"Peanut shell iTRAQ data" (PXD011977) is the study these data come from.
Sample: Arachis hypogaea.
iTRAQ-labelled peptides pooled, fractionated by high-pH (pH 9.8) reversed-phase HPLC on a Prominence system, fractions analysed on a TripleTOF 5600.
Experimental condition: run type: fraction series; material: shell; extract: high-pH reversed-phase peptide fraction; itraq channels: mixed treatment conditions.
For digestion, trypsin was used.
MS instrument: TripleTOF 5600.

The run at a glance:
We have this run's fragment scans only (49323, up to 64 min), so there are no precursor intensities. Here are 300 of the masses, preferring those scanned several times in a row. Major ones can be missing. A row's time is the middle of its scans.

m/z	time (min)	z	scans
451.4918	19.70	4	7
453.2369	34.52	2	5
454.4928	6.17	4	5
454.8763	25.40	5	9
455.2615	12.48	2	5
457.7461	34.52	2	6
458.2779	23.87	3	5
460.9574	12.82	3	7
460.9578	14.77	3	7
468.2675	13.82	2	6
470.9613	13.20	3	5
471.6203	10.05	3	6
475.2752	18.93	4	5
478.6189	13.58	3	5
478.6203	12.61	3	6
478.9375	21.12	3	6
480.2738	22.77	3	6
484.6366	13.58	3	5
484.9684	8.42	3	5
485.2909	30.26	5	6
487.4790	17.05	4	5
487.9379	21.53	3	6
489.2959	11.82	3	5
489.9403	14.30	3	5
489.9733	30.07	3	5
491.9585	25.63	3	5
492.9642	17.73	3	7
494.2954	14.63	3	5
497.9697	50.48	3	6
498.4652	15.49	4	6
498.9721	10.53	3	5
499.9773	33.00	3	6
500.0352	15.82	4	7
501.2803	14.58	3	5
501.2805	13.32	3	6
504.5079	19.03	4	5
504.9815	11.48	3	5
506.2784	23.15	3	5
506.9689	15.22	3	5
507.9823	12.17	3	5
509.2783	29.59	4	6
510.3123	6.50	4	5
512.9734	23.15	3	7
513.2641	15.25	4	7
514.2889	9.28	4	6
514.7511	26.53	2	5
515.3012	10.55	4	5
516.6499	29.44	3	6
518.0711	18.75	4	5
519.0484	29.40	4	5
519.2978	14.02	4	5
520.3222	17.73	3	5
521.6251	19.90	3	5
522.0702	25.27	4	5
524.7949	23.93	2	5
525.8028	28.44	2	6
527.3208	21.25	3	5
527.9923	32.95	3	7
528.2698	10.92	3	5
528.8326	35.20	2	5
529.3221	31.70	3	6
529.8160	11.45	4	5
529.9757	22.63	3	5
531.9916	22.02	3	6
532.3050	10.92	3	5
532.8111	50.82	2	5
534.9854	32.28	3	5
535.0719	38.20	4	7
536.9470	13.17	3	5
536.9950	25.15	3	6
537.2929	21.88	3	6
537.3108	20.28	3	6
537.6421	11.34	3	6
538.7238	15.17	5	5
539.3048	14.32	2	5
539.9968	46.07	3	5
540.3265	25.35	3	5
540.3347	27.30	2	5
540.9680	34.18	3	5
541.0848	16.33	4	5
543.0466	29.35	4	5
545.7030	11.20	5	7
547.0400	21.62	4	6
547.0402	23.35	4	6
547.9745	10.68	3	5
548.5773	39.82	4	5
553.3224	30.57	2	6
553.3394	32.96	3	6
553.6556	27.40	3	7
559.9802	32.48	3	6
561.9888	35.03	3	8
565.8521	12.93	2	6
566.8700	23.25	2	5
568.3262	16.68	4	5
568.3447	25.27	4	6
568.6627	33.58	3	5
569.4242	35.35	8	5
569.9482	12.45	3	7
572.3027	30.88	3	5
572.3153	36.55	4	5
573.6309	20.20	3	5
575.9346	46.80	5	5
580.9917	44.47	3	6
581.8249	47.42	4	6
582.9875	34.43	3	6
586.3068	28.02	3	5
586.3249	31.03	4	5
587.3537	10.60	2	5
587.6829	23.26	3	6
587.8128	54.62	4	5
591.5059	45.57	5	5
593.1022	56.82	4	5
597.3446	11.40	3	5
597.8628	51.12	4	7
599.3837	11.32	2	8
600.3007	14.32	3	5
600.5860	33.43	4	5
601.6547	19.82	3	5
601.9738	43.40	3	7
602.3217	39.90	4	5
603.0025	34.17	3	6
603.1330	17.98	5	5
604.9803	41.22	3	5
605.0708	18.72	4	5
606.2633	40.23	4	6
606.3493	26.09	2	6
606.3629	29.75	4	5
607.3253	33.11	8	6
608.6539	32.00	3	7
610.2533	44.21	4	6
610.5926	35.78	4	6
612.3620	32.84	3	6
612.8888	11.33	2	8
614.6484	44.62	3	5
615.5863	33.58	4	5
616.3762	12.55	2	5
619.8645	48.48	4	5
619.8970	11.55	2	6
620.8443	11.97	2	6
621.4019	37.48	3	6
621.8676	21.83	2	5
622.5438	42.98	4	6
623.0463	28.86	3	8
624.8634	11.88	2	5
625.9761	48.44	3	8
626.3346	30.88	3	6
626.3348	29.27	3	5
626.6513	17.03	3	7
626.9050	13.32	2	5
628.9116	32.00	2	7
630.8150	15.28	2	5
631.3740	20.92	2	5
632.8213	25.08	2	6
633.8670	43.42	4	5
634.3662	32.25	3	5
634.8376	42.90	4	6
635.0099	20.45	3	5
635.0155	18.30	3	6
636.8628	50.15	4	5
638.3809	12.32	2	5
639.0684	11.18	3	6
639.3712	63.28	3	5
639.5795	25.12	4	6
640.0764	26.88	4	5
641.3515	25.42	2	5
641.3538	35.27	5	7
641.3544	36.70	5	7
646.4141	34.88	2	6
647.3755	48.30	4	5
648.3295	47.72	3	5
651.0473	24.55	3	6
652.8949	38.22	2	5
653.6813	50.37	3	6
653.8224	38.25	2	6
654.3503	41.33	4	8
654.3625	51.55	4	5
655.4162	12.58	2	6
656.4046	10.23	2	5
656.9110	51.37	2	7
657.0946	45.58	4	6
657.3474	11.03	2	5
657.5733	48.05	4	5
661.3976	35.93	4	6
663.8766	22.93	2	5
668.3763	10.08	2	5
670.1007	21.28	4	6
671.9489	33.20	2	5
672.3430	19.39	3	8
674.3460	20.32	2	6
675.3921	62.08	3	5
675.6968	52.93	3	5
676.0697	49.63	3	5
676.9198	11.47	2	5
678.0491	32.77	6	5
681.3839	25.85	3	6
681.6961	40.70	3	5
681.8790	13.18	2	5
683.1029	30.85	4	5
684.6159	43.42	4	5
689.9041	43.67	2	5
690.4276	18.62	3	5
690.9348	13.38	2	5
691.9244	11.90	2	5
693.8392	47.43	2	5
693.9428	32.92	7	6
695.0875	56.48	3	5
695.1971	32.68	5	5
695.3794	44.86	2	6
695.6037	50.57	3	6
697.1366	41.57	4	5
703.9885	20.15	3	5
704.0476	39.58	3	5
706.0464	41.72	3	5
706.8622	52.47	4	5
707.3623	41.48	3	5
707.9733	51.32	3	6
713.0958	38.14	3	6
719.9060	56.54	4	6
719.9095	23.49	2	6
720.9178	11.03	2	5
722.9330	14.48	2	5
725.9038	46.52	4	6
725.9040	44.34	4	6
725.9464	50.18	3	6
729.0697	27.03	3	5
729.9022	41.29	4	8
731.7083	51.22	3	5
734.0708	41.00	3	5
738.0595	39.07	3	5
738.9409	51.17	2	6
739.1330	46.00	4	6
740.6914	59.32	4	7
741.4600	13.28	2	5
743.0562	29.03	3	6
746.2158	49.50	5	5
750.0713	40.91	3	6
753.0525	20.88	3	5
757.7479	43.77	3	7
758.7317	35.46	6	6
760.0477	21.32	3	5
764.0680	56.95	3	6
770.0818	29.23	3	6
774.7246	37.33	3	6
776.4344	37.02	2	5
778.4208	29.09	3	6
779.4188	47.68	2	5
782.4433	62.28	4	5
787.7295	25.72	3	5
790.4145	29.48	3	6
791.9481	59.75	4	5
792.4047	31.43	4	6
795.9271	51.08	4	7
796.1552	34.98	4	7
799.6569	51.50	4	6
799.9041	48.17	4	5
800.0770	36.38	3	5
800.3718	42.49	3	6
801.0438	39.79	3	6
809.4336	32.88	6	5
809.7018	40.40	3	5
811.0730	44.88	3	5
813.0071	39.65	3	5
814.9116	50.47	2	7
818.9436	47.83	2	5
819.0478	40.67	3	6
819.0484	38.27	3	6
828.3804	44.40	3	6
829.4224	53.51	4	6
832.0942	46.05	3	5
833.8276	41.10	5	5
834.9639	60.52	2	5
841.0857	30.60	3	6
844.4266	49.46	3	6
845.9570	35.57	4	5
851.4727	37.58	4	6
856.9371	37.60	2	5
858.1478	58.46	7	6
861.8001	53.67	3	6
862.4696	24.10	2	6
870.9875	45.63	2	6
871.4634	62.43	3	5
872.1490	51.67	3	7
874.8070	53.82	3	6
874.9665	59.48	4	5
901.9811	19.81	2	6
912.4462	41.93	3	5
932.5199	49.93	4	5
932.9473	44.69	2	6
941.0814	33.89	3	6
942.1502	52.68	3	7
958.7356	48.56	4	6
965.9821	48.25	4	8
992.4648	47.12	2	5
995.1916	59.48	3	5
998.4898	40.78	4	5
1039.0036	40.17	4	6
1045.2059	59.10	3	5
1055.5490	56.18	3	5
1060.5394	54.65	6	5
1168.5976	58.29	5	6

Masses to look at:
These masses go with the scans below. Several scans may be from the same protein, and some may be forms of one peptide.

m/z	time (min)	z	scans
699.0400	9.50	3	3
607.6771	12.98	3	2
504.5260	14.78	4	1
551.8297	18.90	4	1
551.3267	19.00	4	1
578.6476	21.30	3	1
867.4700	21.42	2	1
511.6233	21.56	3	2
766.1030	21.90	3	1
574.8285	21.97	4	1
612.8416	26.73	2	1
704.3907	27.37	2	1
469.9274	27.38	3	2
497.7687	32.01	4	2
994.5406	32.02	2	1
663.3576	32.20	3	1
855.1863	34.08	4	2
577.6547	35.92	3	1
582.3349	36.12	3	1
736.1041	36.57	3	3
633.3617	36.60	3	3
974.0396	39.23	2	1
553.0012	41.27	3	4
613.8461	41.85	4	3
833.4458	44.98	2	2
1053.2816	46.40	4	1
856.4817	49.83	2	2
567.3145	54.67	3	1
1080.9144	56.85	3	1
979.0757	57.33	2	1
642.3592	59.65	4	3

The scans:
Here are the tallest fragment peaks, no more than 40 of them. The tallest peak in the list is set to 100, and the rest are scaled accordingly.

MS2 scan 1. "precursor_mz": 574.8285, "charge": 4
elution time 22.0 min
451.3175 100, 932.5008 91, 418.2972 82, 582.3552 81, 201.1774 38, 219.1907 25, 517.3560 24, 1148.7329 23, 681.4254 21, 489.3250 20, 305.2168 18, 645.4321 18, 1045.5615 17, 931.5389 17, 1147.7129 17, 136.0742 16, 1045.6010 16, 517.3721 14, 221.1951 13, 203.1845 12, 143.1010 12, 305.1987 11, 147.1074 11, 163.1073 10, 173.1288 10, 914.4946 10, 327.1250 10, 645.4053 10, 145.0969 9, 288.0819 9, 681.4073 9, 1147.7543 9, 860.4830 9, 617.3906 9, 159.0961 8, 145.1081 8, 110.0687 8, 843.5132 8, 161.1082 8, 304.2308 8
Ions assigned: y(1) +K(+304.21) = 451.3175, b(1) +(+304.21)-L = 418.2972, b(2) +A = 489.3250, b(3) +Q = 617.3906, b(5) +EN = 860.4830, b(6)-NH3 = 914.4946
Putative peptide: (+304.21)-LAQENASVQDTALTVK(+304.21)
Confidence in the match: very likely, 90%
Source protein: Conserved oligomeric Golgi complex subunit 3 (Ahy_A01g001763, A0A445EPF7)

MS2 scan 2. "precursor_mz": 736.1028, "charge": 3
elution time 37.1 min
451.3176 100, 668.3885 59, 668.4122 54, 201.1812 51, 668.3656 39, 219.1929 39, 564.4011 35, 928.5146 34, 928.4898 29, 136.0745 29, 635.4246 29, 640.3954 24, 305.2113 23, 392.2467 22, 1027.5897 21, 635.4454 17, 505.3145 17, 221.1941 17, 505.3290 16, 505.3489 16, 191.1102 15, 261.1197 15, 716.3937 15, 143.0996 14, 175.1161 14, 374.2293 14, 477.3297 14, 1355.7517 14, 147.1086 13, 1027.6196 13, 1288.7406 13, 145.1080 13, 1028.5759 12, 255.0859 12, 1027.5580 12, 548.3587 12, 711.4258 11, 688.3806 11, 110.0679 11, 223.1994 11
Ions assigned: y(1) +K(+304.21) = 451.3176, y(2) +L = 564.4011, y(3) +A = 635.4454, b(1) +(+304.21)-S = 392.2467, b(2) +L = 505.3290, b(3) +Y = 668.3885, b(5) +PY = 928.5146, b(6) +V = 1027.5897, a(2) = 477.3297, a(3) = 640.3954, Y immonium = 136.0745, intact tag = 305.2113
Putative peptide: (+304.21)-SLYPYVTGTSVVALK(+304.21)
Confidence in the match: near certain, 99%
Source protein: Proteasome subunit beta (Ahy_A09g044335, A0A445BJX1)

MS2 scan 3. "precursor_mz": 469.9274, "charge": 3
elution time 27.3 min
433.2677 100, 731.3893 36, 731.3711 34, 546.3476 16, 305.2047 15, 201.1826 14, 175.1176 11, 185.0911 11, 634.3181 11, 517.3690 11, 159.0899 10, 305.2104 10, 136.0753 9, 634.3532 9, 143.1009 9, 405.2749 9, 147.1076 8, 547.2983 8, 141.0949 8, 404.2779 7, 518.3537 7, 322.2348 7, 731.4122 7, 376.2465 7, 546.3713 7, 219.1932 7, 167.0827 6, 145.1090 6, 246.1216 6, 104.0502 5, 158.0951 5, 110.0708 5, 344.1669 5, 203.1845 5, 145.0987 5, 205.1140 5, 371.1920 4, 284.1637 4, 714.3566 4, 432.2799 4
Ions assigned: y(1) +R = 175.1176, y(4) +VSW = 547.2983, y(5) +S = 634.3181, y(6) +P = 731.3893, b(1) +(+304.21)-Q = 433.2677, b(2) +I = 546.3476, y(1)-NH3 = 158.0951, y(2)-NH3 = 344.1669, y(6)-NH3 = 714.3566, a(1) = 405.2749, a(2) = 518.3537, int PS = 185.0911, int PSVS = 371.1920, M immonium = 104.0502, W immonium = 159.0899, intact tag = 305.2104
Putative peptide: (+304.21)-QIMPSVSWR
Confidence in the match: near certain, 99%
Source protein: NAD-dependent epimerase/dehydratase domain-containing protein (Ahy_A02g007257, A0A445EC49)

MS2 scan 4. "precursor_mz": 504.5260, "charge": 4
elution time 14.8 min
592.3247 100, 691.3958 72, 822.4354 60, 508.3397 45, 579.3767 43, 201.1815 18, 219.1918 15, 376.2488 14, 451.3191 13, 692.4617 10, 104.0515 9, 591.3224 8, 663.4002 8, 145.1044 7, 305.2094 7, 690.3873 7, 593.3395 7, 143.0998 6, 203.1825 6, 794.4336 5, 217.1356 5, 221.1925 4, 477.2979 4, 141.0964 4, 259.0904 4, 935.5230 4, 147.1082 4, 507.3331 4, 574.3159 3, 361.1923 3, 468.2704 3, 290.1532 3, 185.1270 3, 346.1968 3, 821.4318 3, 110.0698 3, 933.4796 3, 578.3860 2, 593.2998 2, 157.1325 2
Ions assigned: y(1) +K(+304.21) = 451.3191, b(1) +(+304.21)-Y = 468.2704, b(5) = 933.4796, H immonium = 110.0698
Putative peptide: (+304.21)-YHAEQFGLQDAK(+304.21)
Confidence in the match: very likely, 90%
Source protein: ubiquitinyl hydrolase 1 (Ahy_A07g031608, A0A445C4I0)
Likely co-fragmented peptide: (+304.21)-ATDVMIAGK(+304.21) (3+, m/z 505.30): b(2) = 477.2979, y(2) = 508.3397, y(3) = 579.3767, b(3) = 592.3247, b(4) = 691.3958, y(4) = 692.4617, b(5) = 822.4354, b(6) = 935.5230

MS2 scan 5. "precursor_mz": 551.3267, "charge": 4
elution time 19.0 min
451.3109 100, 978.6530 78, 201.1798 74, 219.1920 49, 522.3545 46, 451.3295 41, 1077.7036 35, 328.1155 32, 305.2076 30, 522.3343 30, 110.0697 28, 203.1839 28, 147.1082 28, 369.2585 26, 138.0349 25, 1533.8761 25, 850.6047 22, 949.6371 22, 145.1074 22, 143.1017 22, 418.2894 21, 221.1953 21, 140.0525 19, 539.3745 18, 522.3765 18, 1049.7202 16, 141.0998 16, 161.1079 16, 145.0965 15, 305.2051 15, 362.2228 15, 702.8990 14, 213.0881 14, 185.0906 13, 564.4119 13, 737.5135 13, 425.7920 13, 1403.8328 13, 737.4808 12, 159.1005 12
Ions assigned: y(1) +K(+304.21) = 451.3109, y(2) +A = 522.3545, b(1) +(+304.21)-K(+304.21) = 737.5135, b(1) 2+ = 369.2585, b(2) +L = 850.6047, b(3) +Q = 978.6530, b(4) +V = 1077.7036, b(4) 2+ = 539.3745, b(8) = 1533.8761, int PDD = 328.1155
Putative peptide: (+304.21)-K(+304.21)LQVPDDEFAK(+304.21)
Confidence in the match: near certain, 99%
Source protein: ubiquitinyl hydrolase 1 (Ahy_A07g031608, A0A445C4I0)

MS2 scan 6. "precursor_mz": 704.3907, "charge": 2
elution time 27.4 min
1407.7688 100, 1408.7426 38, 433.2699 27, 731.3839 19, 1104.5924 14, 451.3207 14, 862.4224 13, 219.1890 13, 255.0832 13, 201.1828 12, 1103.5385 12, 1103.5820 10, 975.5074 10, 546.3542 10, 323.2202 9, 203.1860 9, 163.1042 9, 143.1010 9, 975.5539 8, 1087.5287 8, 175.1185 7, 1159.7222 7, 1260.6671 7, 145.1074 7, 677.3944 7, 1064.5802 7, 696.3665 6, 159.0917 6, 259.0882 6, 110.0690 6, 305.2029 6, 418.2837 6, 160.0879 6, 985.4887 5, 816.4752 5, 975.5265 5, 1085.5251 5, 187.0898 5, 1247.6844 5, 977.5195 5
Same neutral mass as scan 3, in a different charge state and at about the same time. Recurring here: that scan's b(1), b(2), y(1) and y(6).
Ions assigned: y(1) +R = 175.1185, y(6) = 731.3839, y(7) +M = 862.4224, y(8) +I = 975.5074, b(1) +(+304.21)-Q = 433.2699, b(2) +I = 546.3542, b(3) +M = 677.3944, prec = 1407.7688, W immonium = 159.0917
Putative peptide: (+304.21)-QIMPSVSWR
Confidence in the match: very likely, 95%
Source protein: NAD-dependent epimerase/dehydratase domain-containing protein (Ahy_A02g007257, A0A445EC49)

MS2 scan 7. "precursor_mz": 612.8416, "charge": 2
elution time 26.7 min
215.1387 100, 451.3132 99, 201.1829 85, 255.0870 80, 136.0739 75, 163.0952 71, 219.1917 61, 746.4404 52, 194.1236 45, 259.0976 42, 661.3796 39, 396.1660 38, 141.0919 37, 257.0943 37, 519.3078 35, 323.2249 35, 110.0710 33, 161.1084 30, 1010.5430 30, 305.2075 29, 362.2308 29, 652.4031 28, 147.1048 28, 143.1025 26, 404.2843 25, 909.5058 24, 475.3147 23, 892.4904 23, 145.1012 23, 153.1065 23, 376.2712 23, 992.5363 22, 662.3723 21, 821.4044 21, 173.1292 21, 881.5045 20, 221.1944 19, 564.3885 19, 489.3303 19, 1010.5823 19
Ions assigned: y(2) +PV = 215.1387, y(7) = 821.4044, b(1) +(+304.21)-V = 404.2843, b(2) +D = 519.3078, b(4) +IN = 746.4404, b(5) +Y = 909.5058, b(6) +T = 1010.5430, b(6)-H2O = 992.5363, a(5) = 881.5045, Y immonium = 136.0739
Putative peptide: (+304.21)-VDINYTPV
Confidence in the match: near certain, 99%
Source protein: Expansin-like EG45 domain-containing protein (Ahy_A02g008424, A0A445EEB9)

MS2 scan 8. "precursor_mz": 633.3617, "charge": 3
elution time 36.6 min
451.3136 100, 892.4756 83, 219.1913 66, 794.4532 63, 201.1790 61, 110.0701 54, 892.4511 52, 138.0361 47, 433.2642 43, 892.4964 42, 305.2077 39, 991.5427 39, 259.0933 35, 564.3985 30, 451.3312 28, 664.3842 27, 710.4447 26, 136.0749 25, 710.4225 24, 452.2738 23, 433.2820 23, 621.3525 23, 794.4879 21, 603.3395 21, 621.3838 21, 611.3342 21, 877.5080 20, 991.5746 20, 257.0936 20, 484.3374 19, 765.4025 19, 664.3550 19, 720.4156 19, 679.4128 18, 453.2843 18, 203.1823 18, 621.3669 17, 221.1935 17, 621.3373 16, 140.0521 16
Ions assigned: y(1) +K(+304.21) = 451.3136, y(2) +L = 564.3985, y(4) +DD = 794.4532, b(1) +(+304.21)-Q = 433.2642, b(3) +ST = 621.3525, b(4) +V = 720.4156, b(6) +GD = 892.4756, b(7) +V = 991.5427, b(3)-H2O = 603.3395
Putative peptide: (+304.21)-QSTVGDVLDDLK(+304.21)
Confidence in the match: near certain, 99%
Source protein: ubiquitinyl hydrolase 1 (Ahy_A07g031608, A0A445C4I0)

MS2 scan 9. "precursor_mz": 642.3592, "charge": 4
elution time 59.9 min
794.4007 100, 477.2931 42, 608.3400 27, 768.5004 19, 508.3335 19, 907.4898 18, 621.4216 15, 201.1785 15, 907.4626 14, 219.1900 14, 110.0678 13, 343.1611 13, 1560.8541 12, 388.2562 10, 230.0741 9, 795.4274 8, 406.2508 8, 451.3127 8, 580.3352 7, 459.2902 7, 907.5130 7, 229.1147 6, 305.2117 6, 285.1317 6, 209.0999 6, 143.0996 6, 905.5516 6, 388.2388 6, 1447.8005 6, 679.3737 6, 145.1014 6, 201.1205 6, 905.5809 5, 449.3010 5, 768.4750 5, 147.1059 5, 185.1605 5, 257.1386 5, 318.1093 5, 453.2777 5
Ions assigned: y(1) +K(+304.21) = 451.3127, y(2) +G = 508.3335, y(3) +L = 621.4216, y(4) +F = 768.5004, y(5) +H = 905.5516, y(5) 2+ = 453.2777, y(10) = 1447.8005, y(11) +L = 1560.8541, b(2) +(+304.21)-TA = 477.2931, b(3) +M = 608.3400, b(4) +A = 679.3737, b(5) +D = 794.4007, b(6) +L = 907.4898, b(2)-H2O = 459.2902, a(2) = 449.3010, a(3) = 580.3352, int HF-CO = 257.1386, int HF = 285.1317, int MAD = 318.1093, int LDN = 343.1611, intact tag = 305.2117
Putative peptide: (+304.21)-TAMADLVLDNLEAHFLGK(+304.21)
Confidence in the match: near certain, 99%
Source protein: glyoxylate reductase (NADP(+)) (Ahy_B09g094879, A0A444XCB6)

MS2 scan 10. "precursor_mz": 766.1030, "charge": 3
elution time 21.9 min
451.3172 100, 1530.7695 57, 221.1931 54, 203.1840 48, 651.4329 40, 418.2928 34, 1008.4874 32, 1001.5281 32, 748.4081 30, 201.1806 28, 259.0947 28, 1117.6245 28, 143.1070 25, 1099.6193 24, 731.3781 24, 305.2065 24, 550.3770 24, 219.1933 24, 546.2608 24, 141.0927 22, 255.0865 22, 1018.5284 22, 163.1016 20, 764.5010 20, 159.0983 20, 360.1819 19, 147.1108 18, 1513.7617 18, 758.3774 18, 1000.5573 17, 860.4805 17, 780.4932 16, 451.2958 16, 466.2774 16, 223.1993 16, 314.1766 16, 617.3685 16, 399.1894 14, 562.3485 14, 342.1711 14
Same neutral mass as scan 1, in a different charge state and at about the same time. Recurring here: that scan's b(1), b(5) and y(1).
Ions assigned: y(1) +K(+304.21) = 451.3172, y(2) +V = 550.3770, y(3) +T = 651.4329, b(1) +(+304.21)-L = 418.2928, b(5) = 860.4805, b(7) +AS = 1018.5284, b(8) +V = 1117.6245, b(7)-NH3 = 1001.5281, b(8)-H2O = 1099.6193
Putative peptide: (+304.21)-LAQENASVQDTALTVK(+304.21)
Confidence in the match: very likely, 90%
Source protein: Conserved oligomeric Golgi complex subunit 3 (Ahy_A01g001763, A0A445EPF7)

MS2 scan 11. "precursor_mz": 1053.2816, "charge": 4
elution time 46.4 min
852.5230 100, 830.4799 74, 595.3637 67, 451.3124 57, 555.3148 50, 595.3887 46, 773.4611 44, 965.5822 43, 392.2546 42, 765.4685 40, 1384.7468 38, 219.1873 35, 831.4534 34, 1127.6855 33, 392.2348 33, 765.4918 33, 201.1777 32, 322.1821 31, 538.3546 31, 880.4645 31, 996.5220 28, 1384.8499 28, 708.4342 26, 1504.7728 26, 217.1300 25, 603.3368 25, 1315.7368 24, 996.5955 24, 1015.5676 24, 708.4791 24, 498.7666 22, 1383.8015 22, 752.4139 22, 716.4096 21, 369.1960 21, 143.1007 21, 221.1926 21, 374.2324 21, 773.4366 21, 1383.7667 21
Ions assigned: y(1) +K(+304.21) = 451.3124, y(2) +S = 538.3546, y(3) +G = 595.3637, y(5) +GI = 765.4685, y(6) +S = 852.5230, y(7) +L = 965.5822, y(11) = 1383.7667, b(1) +(+304.21)-S = 392.2348, b(3) +PN = 603.3368, b(4) +L = 716.4096, b(5) +G = 773.4366, b(6) +G = 830.4799, b(11) = 1315.7368, y(5)-H2O 2+ = 374.2324, b(8)-H2O = 996.5220
Putative peptide: (+304.21)-SPNLGGPSLSTMGVGGSAGSGFSSSNNDPFSSLSGIGSK(+304.21)
Confidence in the match: very likely, 90%
Source protein: Uncharacterized protein (Ahy_B01g055614, A0A445AWS5)

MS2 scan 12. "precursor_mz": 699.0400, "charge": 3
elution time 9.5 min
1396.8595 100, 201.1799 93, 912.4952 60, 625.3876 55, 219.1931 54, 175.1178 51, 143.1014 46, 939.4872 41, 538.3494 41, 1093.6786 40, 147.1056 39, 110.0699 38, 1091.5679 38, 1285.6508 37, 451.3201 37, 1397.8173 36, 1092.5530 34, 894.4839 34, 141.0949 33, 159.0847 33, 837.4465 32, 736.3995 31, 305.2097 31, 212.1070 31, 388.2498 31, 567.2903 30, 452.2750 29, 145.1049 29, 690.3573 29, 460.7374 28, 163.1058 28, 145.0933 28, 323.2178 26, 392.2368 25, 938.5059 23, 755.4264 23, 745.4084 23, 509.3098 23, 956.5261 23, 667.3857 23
Ions assigned: y(1) +K(+304.21) = 451.3201, y(2) +S = 538.3494, y(3) +S = 625.3876, y(6) +GTE = 912.4952, b(1) +(+304.21)-F = 452.2750, b(2) +G = 509.3098, y(6)-H2O = 894.4839, b(5)-H2O = 736.3995, b(6)-H2O = 837.4465, b(7)-H2O = 938.5059
Putative peptide: (+304.21)-FGTGSTTVQGTESSK(+304.21)
Confidence in the match: very likely, 90%
Source protein: THO1-MOS11 C-terminal domain-containing protein (Ahy_B06g082135, A0A444YN04)

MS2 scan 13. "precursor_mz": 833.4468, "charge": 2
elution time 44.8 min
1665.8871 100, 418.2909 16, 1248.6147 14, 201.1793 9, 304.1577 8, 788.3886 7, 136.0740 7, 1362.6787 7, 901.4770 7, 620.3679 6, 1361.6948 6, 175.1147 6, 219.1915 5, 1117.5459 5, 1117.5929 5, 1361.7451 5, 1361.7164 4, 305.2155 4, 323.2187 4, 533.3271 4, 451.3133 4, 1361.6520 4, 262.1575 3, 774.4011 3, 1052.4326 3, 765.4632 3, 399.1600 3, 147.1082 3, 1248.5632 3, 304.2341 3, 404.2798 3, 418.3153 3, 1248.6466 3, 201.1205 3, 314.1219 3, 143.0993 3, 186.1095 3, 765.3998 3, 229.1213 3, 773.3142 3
Ions assigned: y(7) = 788.3886, y(8) +I = 901.4770, y(10) +SE = 1117.5459, b(1) +(+304.21)-L = 418.2909, b(4) +MSE = 765.3998
Putative peptide: (+304.21)-LMSEIGEIENAR
Confidence in the match: very likely, 90%
Source protein: Uncharacterized protein (Ahy_B03g061991, A0A444ZT03)

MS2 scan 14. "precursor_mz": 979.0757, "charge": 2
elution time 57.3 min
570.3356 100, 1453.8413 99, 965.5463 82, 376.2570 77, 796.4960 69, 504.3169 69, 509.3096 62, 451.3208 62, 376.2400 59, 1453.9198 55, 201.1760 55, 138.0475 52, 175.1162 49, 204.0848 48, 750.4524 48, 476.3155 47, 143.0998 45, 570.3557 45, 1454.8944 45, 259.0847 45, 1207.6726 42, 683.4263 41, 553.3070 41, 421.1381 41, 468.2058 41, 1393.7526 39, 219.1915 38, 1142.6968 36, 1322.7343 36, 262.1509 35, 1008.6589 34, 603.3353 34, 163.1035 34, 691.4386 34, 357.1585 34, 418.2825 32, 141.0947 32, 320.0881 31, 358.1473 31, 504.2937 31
Ions assigned: y(1) +R = 175.1162, y(5) = 603.3353, y(10) = 1142.6968, y(13) +PTI = 1453.8413, b(1) +(+304.21)-A = 376.2570, b(2) +Q = 504.3169, a(2) = 476.3155
Putative peptide: (+304.21)-AQPTIDVVLLLSEVR
Confidence in the match: very likely, 90%
Source protein: 1-phosphatidylinositol 4-kinase (Ahy_A08g038202, A0A445BT37)

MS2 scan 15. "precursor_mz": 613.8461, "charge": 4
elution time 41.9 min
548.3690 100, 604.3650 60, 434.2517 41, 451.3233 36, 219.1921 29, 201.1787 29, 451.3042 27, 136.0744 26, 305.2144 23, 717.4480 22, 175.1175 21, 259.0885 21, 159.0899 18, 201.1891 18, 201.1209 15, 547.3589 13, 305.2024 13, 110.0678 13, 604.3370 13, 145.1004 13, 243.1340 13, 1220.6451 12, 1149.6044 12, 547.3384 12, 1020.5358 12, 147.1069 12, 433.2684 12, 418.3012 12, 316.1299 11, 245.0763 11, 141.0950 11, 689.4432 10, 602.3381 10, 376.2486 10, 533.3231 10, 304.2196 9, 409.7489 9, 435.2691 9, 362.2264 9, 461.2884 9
Ions assigned: y(1) +K(+304.21) = 451.3233, y(2) +P = 548.3690, b(1) +(+304.21)-E = 434.2517, b(2) +L = 547.3384, b(3) +G = 604.3650, b(4) +I = 717.4480, b(7) +TSD = 1020.5358, b(8) +E = 1149.6044, b(9) +A = 1220.6451, int LE = 243.1340, int DE = 245.0763, intact tag = 305.2144
Putative peptide: (+304.21)-ELGITSDEALSLEELPK(+304.21)
Confidence in the match: likely, 65%
Other possibilities: (+304.21)-ELGITSDEALSLEEIPK(+304.21) [long shot, 35%]
The sequence fits with Ile and with Leu.
Source protein: Glutathione reductase (Ahy_A05g021745, A0A445CYF4)

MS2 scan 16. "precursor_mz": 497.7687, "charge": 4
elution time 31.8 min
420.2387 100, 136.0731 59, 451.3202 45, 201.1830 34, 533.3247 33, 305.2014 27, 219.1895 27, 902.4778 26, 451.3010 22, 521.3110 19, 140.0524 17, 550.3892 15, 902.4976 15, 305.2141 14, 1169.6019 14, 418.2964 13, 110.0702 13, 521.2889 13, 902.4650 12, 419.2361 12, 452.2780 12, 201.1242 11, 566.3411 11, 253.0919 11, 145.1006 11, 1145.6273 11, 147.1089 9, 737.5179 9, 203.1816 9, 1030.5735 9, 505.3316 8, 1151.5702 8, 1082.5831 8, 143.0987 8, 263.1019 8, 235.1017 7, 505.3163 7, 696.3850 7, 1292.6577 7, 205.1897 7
Ions assigned: y(1) +K(+304.21) = 451.3202, y(2) +D = 566.3411, y(6) = 1030.5735, y(7) +D = 1145.6273, y(8) +F = 1292.6577, b(1) +(+304.21)-D = 420.2387, b(2) +I = 533.3247, b(3) +Y = 696.3850, a(2) = 505.3316, int DH = 253.0919, int FD = 263.1019, H immonium = 110.0702, Y immonium = 136.0731, intact tag = 305.2141
Putative peptide: (+304.21)-DIYFDLVDHDK(+304.21)
Confidence in the match: near certain, 99%
Source protein: ubiquitinyl hydrolase 1 (Ahy_A07g031608, A0A445C4I0)

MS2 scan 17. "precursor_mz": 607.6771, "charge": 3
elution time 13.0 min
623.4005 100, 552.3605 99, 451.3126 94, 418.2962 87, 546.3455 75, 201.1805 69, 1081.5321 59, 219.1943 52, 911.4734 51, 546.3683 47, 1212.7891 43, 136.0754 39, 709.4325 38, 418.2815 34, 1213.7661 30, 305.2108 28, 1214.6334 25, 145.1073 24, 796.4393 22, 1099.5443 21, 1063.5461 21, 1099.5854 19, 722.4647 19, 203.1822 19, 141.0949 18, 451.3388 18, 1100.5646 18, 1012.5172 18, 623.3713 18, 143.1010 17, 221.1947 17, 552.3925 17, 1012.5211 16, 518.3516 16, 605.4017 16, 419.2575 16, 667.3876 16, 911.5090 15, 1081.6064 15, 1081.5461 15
Ions assigned: y(1) +K(+304.21) = 451.3126, y(2) +T = 552.3605, y(3) +A = 623.4005, y(4) +V = 722.4647, b(1) +(+304.21)-L = 418.2962, b(2) +Q = 546.3455, b(3) +Y = 709.4325, b(4) +S = 796.4393, b(5) +D = 911.4734, b(6) +T = 1012.5211, b(7) +S = 1099.5443, y(3)-H2O = 605.4017, b(7)-H2O = 1081.5461, a(2) = 518.3516, Y immonium = 136.0754, intact tag = 305.2108
Putative peptide: (+304.21)-LQYSDTSVATK(+304.21)
Confidence in the match: near certain, 99%
Source protein: ubiquitinyl hydrolase 1 (Ahy_A07g031608, A0A445C4I0)

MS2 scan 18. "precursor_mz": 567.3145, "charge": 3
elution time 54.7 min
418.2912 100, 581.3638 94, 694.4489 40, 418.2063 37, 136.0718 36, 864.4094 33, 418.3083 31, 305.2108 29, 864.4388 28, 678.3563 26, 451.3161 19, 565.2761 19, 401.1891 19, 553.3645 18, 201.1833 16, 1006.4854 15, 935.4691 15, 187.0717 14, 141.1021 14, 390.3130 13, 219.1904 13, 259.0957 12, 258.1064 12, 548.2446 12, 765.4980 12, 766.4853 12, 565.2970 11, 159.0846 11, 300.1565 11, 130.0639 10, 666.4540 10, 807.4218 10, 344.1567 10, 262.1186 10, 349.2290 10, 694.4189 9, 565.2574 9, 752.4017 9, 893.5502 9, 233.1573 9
Ions assigned: y(4) = 418.2063, y(5) +F = 565.2761, y(6) +L = 678.3563, y(8) +GE = 864.4094, y(9) +A = 935.4691, y(10) +A = 1006.4854, b(1) +(+304.21)-I = 418.2912, b(2) +Y = 581.3638, b(3) +L = 694.4489, b(4) +A = 765.4980, b(6) +AG = 893.5502, y(3)-NH3 = 344.1567, y(5)-NH3 = 548.2446, a(2) = 553.3645, a(3) = 666.4540, int GE = 187.0717, int FGG = 262.1186, int GEL = 300.1565
Putative peptide: (+304.21)-IYLAAGELFGGER
Confidence in the match: near certain, 99%
Source protein: O-fucosyltransferase family protein (Ahy_B09g100193, A0A444XX27)

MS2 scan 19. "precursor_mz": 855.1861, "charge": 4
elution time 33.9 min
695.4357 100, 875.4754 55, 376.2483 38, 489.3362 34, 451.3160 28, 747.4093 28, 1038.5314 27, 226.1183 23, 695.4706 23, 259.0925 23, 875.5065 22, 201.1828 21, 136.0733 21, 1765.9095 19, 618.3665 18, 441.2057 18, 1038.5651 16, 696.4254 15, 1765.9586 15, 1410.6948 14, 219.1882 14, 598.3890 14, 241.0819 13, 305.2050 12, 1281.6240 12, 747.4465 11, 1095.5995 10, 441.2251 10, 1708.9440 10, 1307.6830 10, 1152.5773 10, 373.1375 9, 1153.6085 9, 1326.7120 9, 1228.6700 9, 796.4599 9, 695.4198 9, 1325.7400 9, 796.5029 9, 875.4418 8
Ions assigned: y(1) +K(+304.21) = 451.3160, y(2) +F = 598.3890, y(3) +P = 695.4357, y(4) +T = 796.5029, y(8) = 1228.6700, y(9) +P = 1325.7400, y(13) = 1765.9095, b(1) +(+304.21)-A = 376.2483, b(2) +L = 489.3362, b(3) +E = 618.3665, b(4) +E = 747.4093, b(5) +Q = 875.4754, b(6) +Y = 1038.5314, b(8) +GG = 1152.5773, b(9) +E = 1281.6240, b(10) +E = 1410.6948, y(7)-H2O = 1153.6085, y(9)-H2O = 1307.6830, int PQ = 226.1183, int EE-H2O = 241.0819, int EE = 259.0925, int PQTN = 441.2057, Y immonium = 136.0733
Putative peptide: (+304.21)-ALEEQYGGEEELPQTNPGFNNTPFK(+304.21)
Confidence in the match: near certain, 99%
Source protein: ubiquitinyl hydrolase 1 (Ahy_A07g031608, A0A445C4I0)

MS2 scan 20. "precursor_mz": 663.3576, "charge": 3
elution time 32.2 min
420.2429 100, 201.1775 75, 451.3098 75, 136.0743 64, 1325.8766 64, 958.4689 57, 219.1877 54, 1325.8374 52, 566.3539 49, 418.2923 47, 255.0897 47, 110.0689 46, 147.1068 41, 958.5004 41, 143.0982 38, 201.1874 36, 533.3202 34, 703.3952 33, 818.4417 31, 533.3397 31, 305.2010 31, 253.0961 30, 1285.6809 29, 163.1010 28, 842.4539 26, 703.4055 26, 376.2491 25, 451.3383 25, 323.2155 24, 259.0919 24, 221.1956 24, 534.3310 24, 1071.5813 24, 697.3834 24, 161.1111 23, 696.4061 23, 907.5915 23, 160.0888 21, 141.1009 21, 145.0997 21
The same neutral mass as scan 16, in a different charge state and at about the same time. The peaks in common include scan 16's b(1), b(2), y(1) and y(2).
Ions assigned: y(1) +K(+304.21) = 451.3098, y(2) +D = 566.3539, y(3) +H = 703.4055, y(4) +D = 818.4417, b(1) +(+304.21)-D = 420.2429, b(2) +I = 533.3202, b(3) +Y = 696.4061, b(5) +FD = 958.4689, b(6) +L = 1071.5813, b(8) +VD = 1285.6809, H immonium = 110.0689, Y immonium = 136.0743
Putative peptide: (+304.21)-DIYFDLVDHDK(+304.21)
Confidence in the match: near certain, 99%
Source protein: ubiquitinyl hydrolase 1 (Ahy_A07g031608, A0A445C4I0)

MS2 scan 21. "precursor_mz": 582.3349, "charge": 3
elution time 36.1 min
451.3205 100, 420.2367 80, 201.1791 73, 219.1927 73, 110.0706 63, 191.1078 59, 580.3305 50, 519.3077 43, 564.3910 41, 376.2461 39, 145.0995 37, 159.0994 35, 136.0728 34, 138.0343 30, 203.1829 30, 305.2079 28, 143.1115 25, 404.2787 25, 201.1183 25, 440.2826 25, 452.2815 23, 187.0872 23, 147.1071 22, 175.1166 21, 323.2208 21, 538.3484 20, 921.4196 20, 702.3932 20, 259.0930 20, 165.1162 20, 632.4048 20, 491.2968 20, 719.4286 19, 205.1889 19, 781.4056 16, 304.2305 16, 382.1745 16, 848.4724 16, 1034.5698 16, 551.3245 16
Ions assigned: y(1) +K(+304.21) = 451.3205, y(2) +L = 564.3910, b(1) +(+304.21)-D = 420.2367, b(2) +V = 519.3077, b(4) +LS = 719.4286, b(5) +E = 848.4724
Putative peptide: (+304.21)-DVLSEADFLK(+304.21)
Confidence in the match: very likely, 85%
Other possibilities: other [long shot, 15%]
Source protein: Beclin-1-like protein (Ahy_A10g046974, A0A445B157)

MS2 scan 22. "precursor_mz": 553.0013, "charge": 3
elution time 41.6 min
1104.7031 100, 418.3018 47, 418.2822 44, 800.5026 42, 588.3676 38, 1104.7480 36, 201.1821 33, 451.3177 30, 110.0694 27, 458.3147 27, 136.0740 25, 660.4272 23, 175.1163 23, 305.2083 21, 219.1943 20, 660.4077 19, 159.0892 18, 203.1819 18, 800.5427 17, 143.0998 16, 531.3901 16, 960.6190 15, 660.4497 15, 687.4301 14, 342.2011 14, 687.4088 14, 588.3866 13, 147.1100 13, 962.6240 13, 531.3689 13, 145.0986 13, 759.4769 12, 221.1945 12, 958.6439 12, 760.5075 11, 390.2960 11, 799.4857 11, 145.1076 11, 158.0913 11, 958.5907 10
Ions assigned: y(1) +K(+304.21) = 451.3177, y(2) +H = 588.3866, b(1) +(+304.21)-L = 418.3018, b(2) +L = 531.3901, b(3) +E = 660.4272, b(4) +V = 759.4769, a(1) = 390.2960, H immonium = 110.0694, Y immonium = 136.0740
Putative peptide: (+304.21)-LLEVFYHK(+304.21)
Confidence in the match: near certain, 99%
Source protein: ubiquitinyl hydrolase 1 (Ahy_A07g031608, A0A445C4I0)

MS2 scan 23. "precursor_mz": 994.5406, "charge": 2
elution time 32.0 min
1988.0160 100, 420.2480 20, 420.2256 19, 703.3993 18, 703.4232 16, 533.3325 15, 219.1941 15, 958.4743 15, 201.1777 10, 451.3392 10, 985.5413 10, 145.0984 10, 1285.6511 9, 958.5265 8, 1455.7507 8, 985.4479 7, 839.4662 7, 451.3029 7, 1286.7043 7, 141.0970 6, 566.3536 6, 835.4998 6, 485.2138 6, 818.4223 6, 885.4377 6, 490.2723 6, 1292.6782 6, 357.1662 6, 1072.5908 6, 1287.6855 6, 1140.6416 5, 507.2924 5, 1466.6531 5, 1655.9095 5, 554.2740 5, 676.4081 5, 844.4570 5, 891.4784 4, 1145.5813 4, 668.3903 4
Same neutral mass as scan 20, at another charge and at about the same time. Shared peaks include that scan's b(2), b(5), y(2) and y(3).
Ions assigned: y(2) +DK(+304.21) = 566.3536, y(3) +H = 703.3993, y(4) +D = 818.4223, y(8) = 1292.6782, y(9) +Y = 1455.7507, b(2) +(+304.21)-DI = 533.3325, b(5) +YFD = 958.4743, b(8) +LVD = 1285.6511, a(3) = 668.3903, prec-H2O 2+ = 985.5413
Putative peptide: (+304.21)-DIYFDLVDHDK(+304.21)
Confidence in the match: near certain, 99%
Source protein: ubiquitinyl hydrolase 1 (Ahy_A07g031608, A0A445C4I0)

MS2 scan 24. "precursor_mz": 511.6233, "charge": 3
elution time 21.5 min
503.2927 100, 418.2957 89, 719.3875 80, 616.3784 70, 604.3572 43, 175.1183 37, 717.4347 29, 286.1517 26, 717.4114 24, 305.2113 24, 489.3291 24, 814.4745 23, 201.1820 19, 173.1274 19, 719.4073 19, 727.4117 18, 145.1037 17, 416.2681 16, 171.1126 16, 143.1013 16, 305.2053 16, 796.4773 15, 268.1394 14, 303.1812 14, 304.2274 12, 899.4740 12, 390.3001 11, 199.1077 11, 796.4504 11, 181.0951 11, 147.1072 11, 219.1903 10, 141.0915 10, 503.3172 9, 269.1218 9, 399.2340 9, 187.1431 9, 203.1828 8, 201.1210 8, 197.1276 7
Ions assigned: y(1) +R = 175.1183, y(2) +Q = 303.1812, y(3) +L = 416.2681, y(4) +S = 503.2927, y(5) +I = 616.3784, y(6) +T = 717.4347, y(7) +P = 814.4745, b(1) +(+304.21)-L = 418.2957, b(2) +A = 489.3291, b(3) +D = 604.3572, b(4) +D = 719.3875, y(2)-NH3 = 286.1517, y(3)-NH3 = 399.2340, y(7)-H2O = 796.4773, b(6)-H2O = 899.4740, a(1) = 390.3001, int PT-CO = 171.1126, int IS-CO = 173.1274, int PT-H2O = 181.0951, int PT = 199.1077, int IS = 201.1210, intact tag = 305.2113
Putative peptide: (+304.21)-LADDPTISLQR
Confidence in the match: near certain, 99%
Source protein: Dolichyl-diphosphooligosaccharide--protein glycosyltransferase 48 kDa subunit (Ahy_B03g068147, A0A445A8R7)

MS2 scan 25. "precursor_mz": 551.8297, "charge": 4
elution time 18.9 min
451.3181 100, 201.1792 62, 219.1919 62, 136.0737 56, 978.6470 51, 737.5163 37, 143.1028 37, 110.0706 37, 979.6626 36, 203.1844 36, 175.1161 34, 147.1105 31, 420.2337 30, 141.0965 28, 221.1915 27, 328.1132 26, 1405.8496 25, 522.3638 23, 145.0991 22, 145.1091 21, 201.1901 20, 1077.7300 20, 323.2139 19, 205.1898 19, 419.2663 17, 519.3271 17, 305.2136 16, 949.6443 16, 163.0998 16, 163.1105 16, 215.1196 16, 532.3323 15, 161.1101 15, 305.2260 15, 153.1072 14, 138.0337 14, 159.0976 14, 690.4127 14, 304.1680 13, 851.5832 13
Ions assigned: y(1) +K(+304.21) = 451.3181, y(2) +A = 522.3638, b(1) +(+304.21)-K(+304.21) = 737.5163, b(3) +LQ = 978.6470, b(4) +V = 1077.7300, int PDD = 328.1132, intact tag = 305.2136
Putative peptide: (+304.21)-K(+304.21)LQVPDDEFAK(+304.21) selected as M+2
Confidence in the match: near certain, 99%
Source protein: ubiquitinyl hydrolase 1 (Ahy_A07g031608, A0A445C4I0)

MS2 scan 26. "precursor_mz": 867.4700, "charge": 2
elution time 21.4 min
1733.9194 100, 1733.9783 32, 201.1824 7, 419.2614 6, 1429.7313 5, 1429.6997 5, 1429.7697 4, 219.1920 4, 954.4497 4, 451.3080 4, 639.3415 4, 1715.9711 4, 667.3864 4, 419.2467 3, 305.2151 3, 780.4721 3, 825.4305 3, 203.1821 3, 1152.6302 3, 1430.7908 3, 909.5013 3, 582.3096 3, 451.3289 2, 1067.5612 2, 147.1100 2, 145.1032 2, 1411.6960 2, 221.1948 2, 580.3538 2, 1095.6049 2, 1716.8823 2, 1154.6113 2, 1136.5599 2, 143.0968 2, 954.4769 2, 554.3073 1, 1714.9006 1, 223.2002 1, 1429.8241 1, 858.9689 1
Ions assigned: y(2) +EK(+304.21) = 580.3538, y(3) +S = 667.3864, y(4) +L = 780.4721, y(5) +E = 909.5013, y(6) +W = 1095.6049, y(7) +G = 1152.6302, b(1) +(+304.21)-N = 419.2614, b(2) +Y = 582.3096, b(3) +G = 639.3415, b(4) +W = 825.4305, b(5) +E = 954.4497, b(6) +L = 1067.5612, b(7)-H2O = 1136.5599, prec-NH3 2+ = 858.9689, prec = 1733.9194
Putative peptide: (+304.21)-NYGWELSEK(+304.21)
Confidence in the match: near certain, 99%
Source protein: Glutathione reductase (Ahy_A05g021745, A0A445CYF4)

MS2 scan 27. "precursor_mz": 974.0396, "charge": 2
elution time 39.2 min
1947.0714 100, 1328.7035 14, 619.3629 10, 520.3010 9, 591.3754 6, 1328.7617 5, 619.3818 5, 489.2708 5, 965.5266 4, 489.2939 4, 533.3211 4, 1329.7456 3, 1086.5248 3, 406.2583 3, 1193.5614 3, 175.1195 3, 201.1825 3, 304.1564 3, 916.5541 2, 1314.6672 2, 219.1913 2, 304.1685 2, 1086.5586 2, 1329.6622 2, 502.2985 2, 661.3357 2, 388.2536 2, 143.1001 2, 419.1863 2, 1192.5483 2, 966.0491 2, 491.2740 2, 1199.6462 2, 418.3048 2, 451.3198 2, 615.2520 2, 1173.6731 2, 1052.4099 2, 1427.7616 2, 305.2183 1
Ions assigned: y(1) +R = 175.1195, y(4) +VTN = 489.2708, y(6) +GD = 661.3357, y(12) = 1328.7035, y(13) +V = 1427.7616, b(1) +(+304.21)-T = 406.2583, b(2) +N = 520.3010, b(3) +V = 619.3629, b(6) +PSI = 916.5541, b(8) +WA = 1173.6731, b(2)-H2O = 502.2985, a(3) = 591.3754, prec-NH3 2+ = 965.5266, prec = 1947.0714
Putative peptide: (+304.21)-TNVPSIWAIGDVTNR
Confidence in the match: near certain, 99%
Source protein: a variant or close relative of Glutathione reductase (Ahy_A05g021745, A0A445CYF4)

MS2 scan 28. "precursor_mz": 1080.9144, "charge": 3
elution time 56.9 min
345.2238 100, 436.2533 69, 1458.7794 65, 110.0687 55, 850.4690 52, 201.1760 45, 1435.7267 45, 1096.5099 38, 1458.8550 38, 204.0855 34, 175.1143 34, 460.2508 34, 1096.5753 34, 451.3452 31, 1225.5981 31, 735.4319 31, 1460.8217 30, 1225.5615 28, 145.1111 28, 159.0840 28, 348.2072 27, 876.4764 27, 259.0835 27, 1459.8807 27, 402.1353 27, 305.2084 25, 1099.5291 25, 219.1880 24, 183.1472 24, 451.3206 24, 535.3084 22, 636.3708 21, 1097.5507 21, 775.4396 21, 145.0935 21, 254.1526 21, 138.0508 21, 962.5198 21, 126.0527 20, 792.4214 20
Ions assigned: y(3) +GLR = 345.2238, y(4) +N(+0.98) = 460.2508, y(14) = 1458.7794, b(1) +(+304.21)-M = 436.2533, b(3) +VT = 636.3708, b(4) +V = 735.4319, b(5) +D = 850.4690, b(8) +MDE = 1225.5615, b(10) +PL = 1435.7267, H immonium = 110.0687
Putative peptide: (+304.21)-MVTVDMDEPLPLHPVGVLFGTLDN(+0.98)GLR
Confidence in the match: very likely, 90%
Source protein: Zinc protease PQQL-like (Ahy_B03g064719, A0A445A054)

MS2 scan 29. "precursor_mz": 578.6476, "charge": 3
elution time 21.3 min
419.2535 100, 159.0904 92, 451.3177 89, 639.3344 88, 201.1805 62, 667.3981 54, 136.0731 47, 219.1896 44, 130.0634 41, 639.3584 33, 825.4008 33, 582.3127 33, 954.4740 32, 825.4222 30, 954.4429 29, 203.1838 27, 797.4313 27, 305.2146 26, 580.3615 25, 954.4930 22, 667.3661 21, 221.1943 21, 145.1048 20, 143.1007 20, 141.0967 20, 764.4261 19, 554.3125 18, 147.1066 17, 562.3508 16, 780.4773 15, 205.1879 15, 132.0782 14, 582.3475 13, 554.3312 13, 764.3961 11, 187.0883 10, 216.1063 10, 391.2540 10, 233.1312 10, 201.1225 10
Same neutral mass as scan 26, in a different charge state and at about the same time. Shared peaks include that scan's b(1), b(2), b(3), b(4), y(2), y(3) and y(4).
Ions assigned: y(1) +K(+304.21) = 451.3177, y(2) +E = 580.3615, y(3) +S = 667.3981, y(4) +L = 780.4773, b(1) +(+304.21)-N = 419.2535, b(2) +Y = 582.3127, b(3) +G = 639.3344, b(4) +W = 825.4222, b(5) +E = 954.4740, y(2)-H2O = 562.3508, a(1) = 391.2540, a(2) = 554.3312, int LS = 201.1225, Y immonium = 136.0731, W immonium = 159.0904, intact tag = 305.2146
Putative peptide: (+304.21)-NYGWELSEK(+304.21)
Confidence in the match: near certain, 99%
Source protein: Glutathione reductase (Ahy_A05g021745, A0A445CYF4)

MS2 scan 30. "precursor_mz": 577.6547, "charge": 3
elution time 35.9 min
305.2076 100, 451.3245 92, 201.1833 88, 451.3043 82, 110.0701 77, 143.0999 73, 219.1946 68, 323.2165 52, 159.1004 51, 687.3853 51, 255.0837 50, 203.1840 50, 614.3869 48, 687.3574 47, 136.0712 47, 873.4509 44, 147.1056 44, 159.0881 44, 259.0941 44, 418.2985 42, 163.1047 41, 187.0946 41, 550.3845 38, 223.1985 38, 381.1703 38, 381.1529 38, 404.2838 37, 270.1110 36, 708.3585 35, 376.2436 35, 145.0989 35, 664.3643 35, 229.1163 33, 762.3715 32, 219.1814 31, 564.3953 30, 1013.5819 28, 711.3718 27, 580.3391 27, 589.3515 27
Ions assigned: none
Putative peptide: unknown

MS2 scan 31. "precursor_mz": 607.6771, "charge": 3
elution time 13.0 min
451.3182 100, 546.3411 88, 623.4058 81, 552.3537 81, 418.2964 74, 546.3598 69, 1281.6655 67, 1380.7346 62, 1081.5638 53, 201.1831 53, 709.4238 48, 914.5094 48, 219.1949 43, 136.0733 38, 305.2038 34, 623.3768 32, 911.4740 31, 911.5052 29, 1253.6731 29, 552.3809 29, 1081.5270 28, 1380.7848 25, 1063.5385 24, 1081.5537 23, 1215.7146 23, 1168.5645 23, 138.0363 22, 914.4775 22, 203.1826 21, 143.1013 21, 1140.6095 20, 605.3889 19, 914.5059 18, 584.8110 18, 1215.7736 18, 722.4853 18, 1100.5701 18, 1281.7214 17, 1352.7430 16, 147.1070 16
Same precursor as scan 17 and at about the same time. The peaks in common include scan 17's b(1), b(3), b(5), y(1) and y(3).
Ions assigned: y(1) +K(+304.21) = 451.3182, y(3) +AT = 623.4058, y(4) +V = 722.4853, b(1) +(+304.21)-L = 418.2964, b(2) +Q = 546.3598, b(3) +Y = 709.4238, b(5) +SD = 911.4740, y(3)-H2O = 605.3889, b(7)-H2O = 1081.5537, Y immonium = 136.0733
Putative peptide: (+304.21)-LQYSDTSVATK(+304.21)
Confidence in the match: near certain, 99%
Source protein: ubiquitinyl hydrolase 1 (Ahy_A07g031608, A0A445C4I0)

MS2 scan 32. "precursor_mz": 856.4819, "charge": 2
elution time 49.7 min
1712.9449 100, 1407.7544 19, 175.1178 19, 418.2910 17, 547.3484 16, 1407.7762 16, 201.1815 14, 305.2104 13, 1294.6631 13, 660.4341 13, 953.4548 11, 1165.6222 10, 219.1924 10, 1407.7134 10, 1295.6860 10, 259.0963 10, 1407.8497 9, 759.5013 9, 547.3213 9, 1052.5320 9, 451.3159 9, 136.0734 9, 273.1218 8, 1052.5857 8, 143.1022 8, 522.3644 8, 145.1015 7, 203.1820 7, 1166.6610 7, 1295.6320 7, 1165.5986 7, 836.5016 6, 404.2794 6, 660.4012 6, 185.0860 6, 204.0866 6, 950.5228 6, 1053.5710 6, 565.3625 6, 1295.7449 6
Ions assigned: y(1) +R = 175.1178, y(9) = 953.4548, y(10) +V = 1052.5320, y(11) +I = 1165.6222, y(12) +E = 1294.6631, b(1) +(+304.21)-L = 418.2910, b(2) +E = 547.3484, b(3) +I = 660.4341, b(4) +V = 759.5013, y(2)-NH3 = 273.1218, intact tag = 305.2104
Putative peptide: (+304.21)-LEIVSSFSVGVDR
Confidence in the match: very likely, 90%
Source protein: glyoxylate reductase (NADP(+)) (Ahy_B09g094879, A0A444XCB6)

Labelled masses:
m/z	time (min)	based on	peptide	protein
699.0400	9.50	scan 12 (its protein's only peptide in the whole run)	(+304.21)-FGTGSTTVQGTESSK(+304.21)	THO1-MOS11 C-terminal domain-containing protein (A0A444YN04) (rests on one peptide)
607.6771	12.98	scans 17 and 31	(+304.21)-LQYSDTSVATK(+304.21)	ubiquitinyl hydrolase 1 (A0A445C4I0)
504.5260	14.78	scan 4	(+304.21)-YHAEQFGLQDAK(+304.21)	ubiquitinyl hydrolase 1 (A0A445C4I0)
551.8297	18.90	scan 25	(+304.21)-K(+304.21)LQVPDDEFAK(+304.21) selected as M+2	ubiquitinyl hydrolase 1 (A0A445C4I0)
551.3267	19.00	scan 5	(+304.21)-K(+304.21)LQVPDDEFAK(+304.21)	ubiquitinyl hydrolase 1 (A0A445C4I0)
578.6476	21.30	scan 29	(+304.21)-NYGWELSEK(+304.21)	Glutathione reductase (A0A445CYF4)
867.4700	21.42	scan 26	(+304.21)-NYGWELSEK(+304.21)	Glutathione reductase (A0A445CYF4)
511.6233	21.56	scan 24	(+304.21)-LADDPTISLQR	Dolichyl-diphosphooligosaccharide--protein glycosyltransferase 48 kDa subunit (A0A445A8R7)
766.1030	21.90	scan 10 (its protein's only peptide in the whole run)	(+304.21)-LAQENASVQDTALTVK(+304.21)	Conserved oligomeric Golgi complex subunit 3 (A0A445EPF7) (rests on one peptide)
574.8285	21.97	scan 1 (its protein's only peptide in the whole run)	(+304.21)-LAQENASVQDTALTVK(+304.21)	Conserved oligomeric Golgi complex subunit 3 (A0A445EPF7) (rests on one peptide)
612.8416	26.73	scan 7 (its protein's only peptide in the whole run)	(+304.21)-VDINYTPV	Expansin-like EG45 domain-containing protein (A0A445EEB9) (rests on one peptide)
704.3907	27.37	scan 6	(+304.21)-QIMPSVSWR	NAD-dependent epimerase/dehydratase domain-containing protein (A0A445EC49)
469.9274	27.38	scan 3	(+304.21)-QIMPSVSWR	NAD-dependent epimerase/dehydratase domain-containing protein (A0A445EC49)
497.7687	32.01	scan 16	(+304.21)-DIYFDLVDHDK(+304.21)	ubiquitinyl hydrolase 1 (A0A445C4I0)
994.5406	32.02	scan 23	(+304.21)-DIYFDLVDHDK(+304.21)	ubiquitinyl hydrolase 1 (A0A445C4I0)
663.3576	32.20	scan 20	(+304.21)-DIYFDLVDHDK(+304.21)	ubiquitinyl hydrolase 1 (A0A445C4I0)
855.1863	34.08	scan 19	(+304.21)-ALEEQYGGEEELPQTNPGFNNTPFK(+304.21)	ubiquitinyl hydrolase 1 (A0A445C4I0)
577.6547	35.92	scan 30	unknown	-
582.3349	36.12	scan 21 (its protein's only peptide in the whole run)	(+304.21)-DVLSEADFLK(+304.21)	Beclin-1-like protein (A0A445B157) (rests on one peptide)
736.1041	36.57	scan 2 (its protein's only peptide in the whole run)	(+304.21)-SLYPYVTGTSVVALK(+304.21)	Proteasome subunit beta (A0A445BJX1) (rests on one peptide)
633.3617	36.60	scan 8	(+304.21)-QSTVGDVLDDLK(+304.21)	ubiquitinyl hydrolase 1 (A0A445C4I0)
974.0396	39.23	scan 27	(+304.21)-TNVPSIWAIGDVTNR	a variant or close relative of Glutathione reductase (A0A445CYF4)
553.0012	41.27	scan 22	(+304.21)-LLEVFYHK(+304.21)	ubiquitinyl hydrolase 1 (A0A445C4I0)
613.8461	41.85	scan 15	(+304.21)-ELGITSDEALSLEELPK(+304.21) (I or L uncertain)	Glutathione reductase (A0A445CYF4)
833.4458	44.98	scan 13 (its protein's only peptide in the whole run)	(+304.21)-LMSEIGEIENAR	Uncharacterized protein (A0A444ZT03) (rests on one peptide)
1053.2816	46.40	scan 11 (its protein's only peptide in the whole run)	(+304.21)-SPNLGGPSLSTMGVGGSAGSGFSSSNNDPFSSLSGIGSK(+304.21)	Uncharacterized protein (A0A445AWS5) (rests on one peptide)
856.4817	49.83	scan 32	(+304.21)-LEIVSSFSVGVDR	glyoxylate reductase (NADP(+)) (A0A444XCB6)
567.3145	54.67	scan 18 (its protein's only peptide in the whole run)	(+304.21)-IYLAAGELFGGER	O-fucosyltransferase family protein (A0A444XX27) (rests on one peptide)
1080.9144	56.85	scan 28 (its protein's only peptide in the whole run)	(+304.21)-MVTVDMDEPLPLHPVGVLFGTLDN(+0.98)GLR	Zinc protease PQQL-like (A0A445A054) (rests on one peptide)
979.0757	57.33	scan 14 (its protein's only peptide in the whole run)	(+304.21)-AQPTIDVVLLLSEVR	1-phosphatidylinositol 4-kinase (A0A445BT37) (rests on one peptide)
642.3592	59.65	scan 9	(+304.21)-TAMADLVLDNLEAHFLGK(+304.21)	glyoxylate reductase (NADP(+)) (A0A444XCB6)

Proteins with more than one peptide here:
- Scans 4, 5, 8, 16, 17, 19, 20, 22, 23, 25 and 31: 7 peptides of ubiquitinyl hydrolase 1 (Ahy_A07g031608, A0A445C4I0). These scans cover residues 253-263, 365-376, 484-508, 584-594, 981-992, 1006-1013 and 1096-1106 of its 1173 residues.
- Scans 9 and 32: 2 peptides of glyoxylate reductase (NADP(+)) (Ahy_B09g094879, A0A444XCB6). These scans cover residues 68-80 and 289-306 of its 313 residues.
- Scans 15, 26, 27 and 29: 3 peptides of Glutathione reductase (Ahy_A05g021745, A0A445CYF4) or of its close relatives.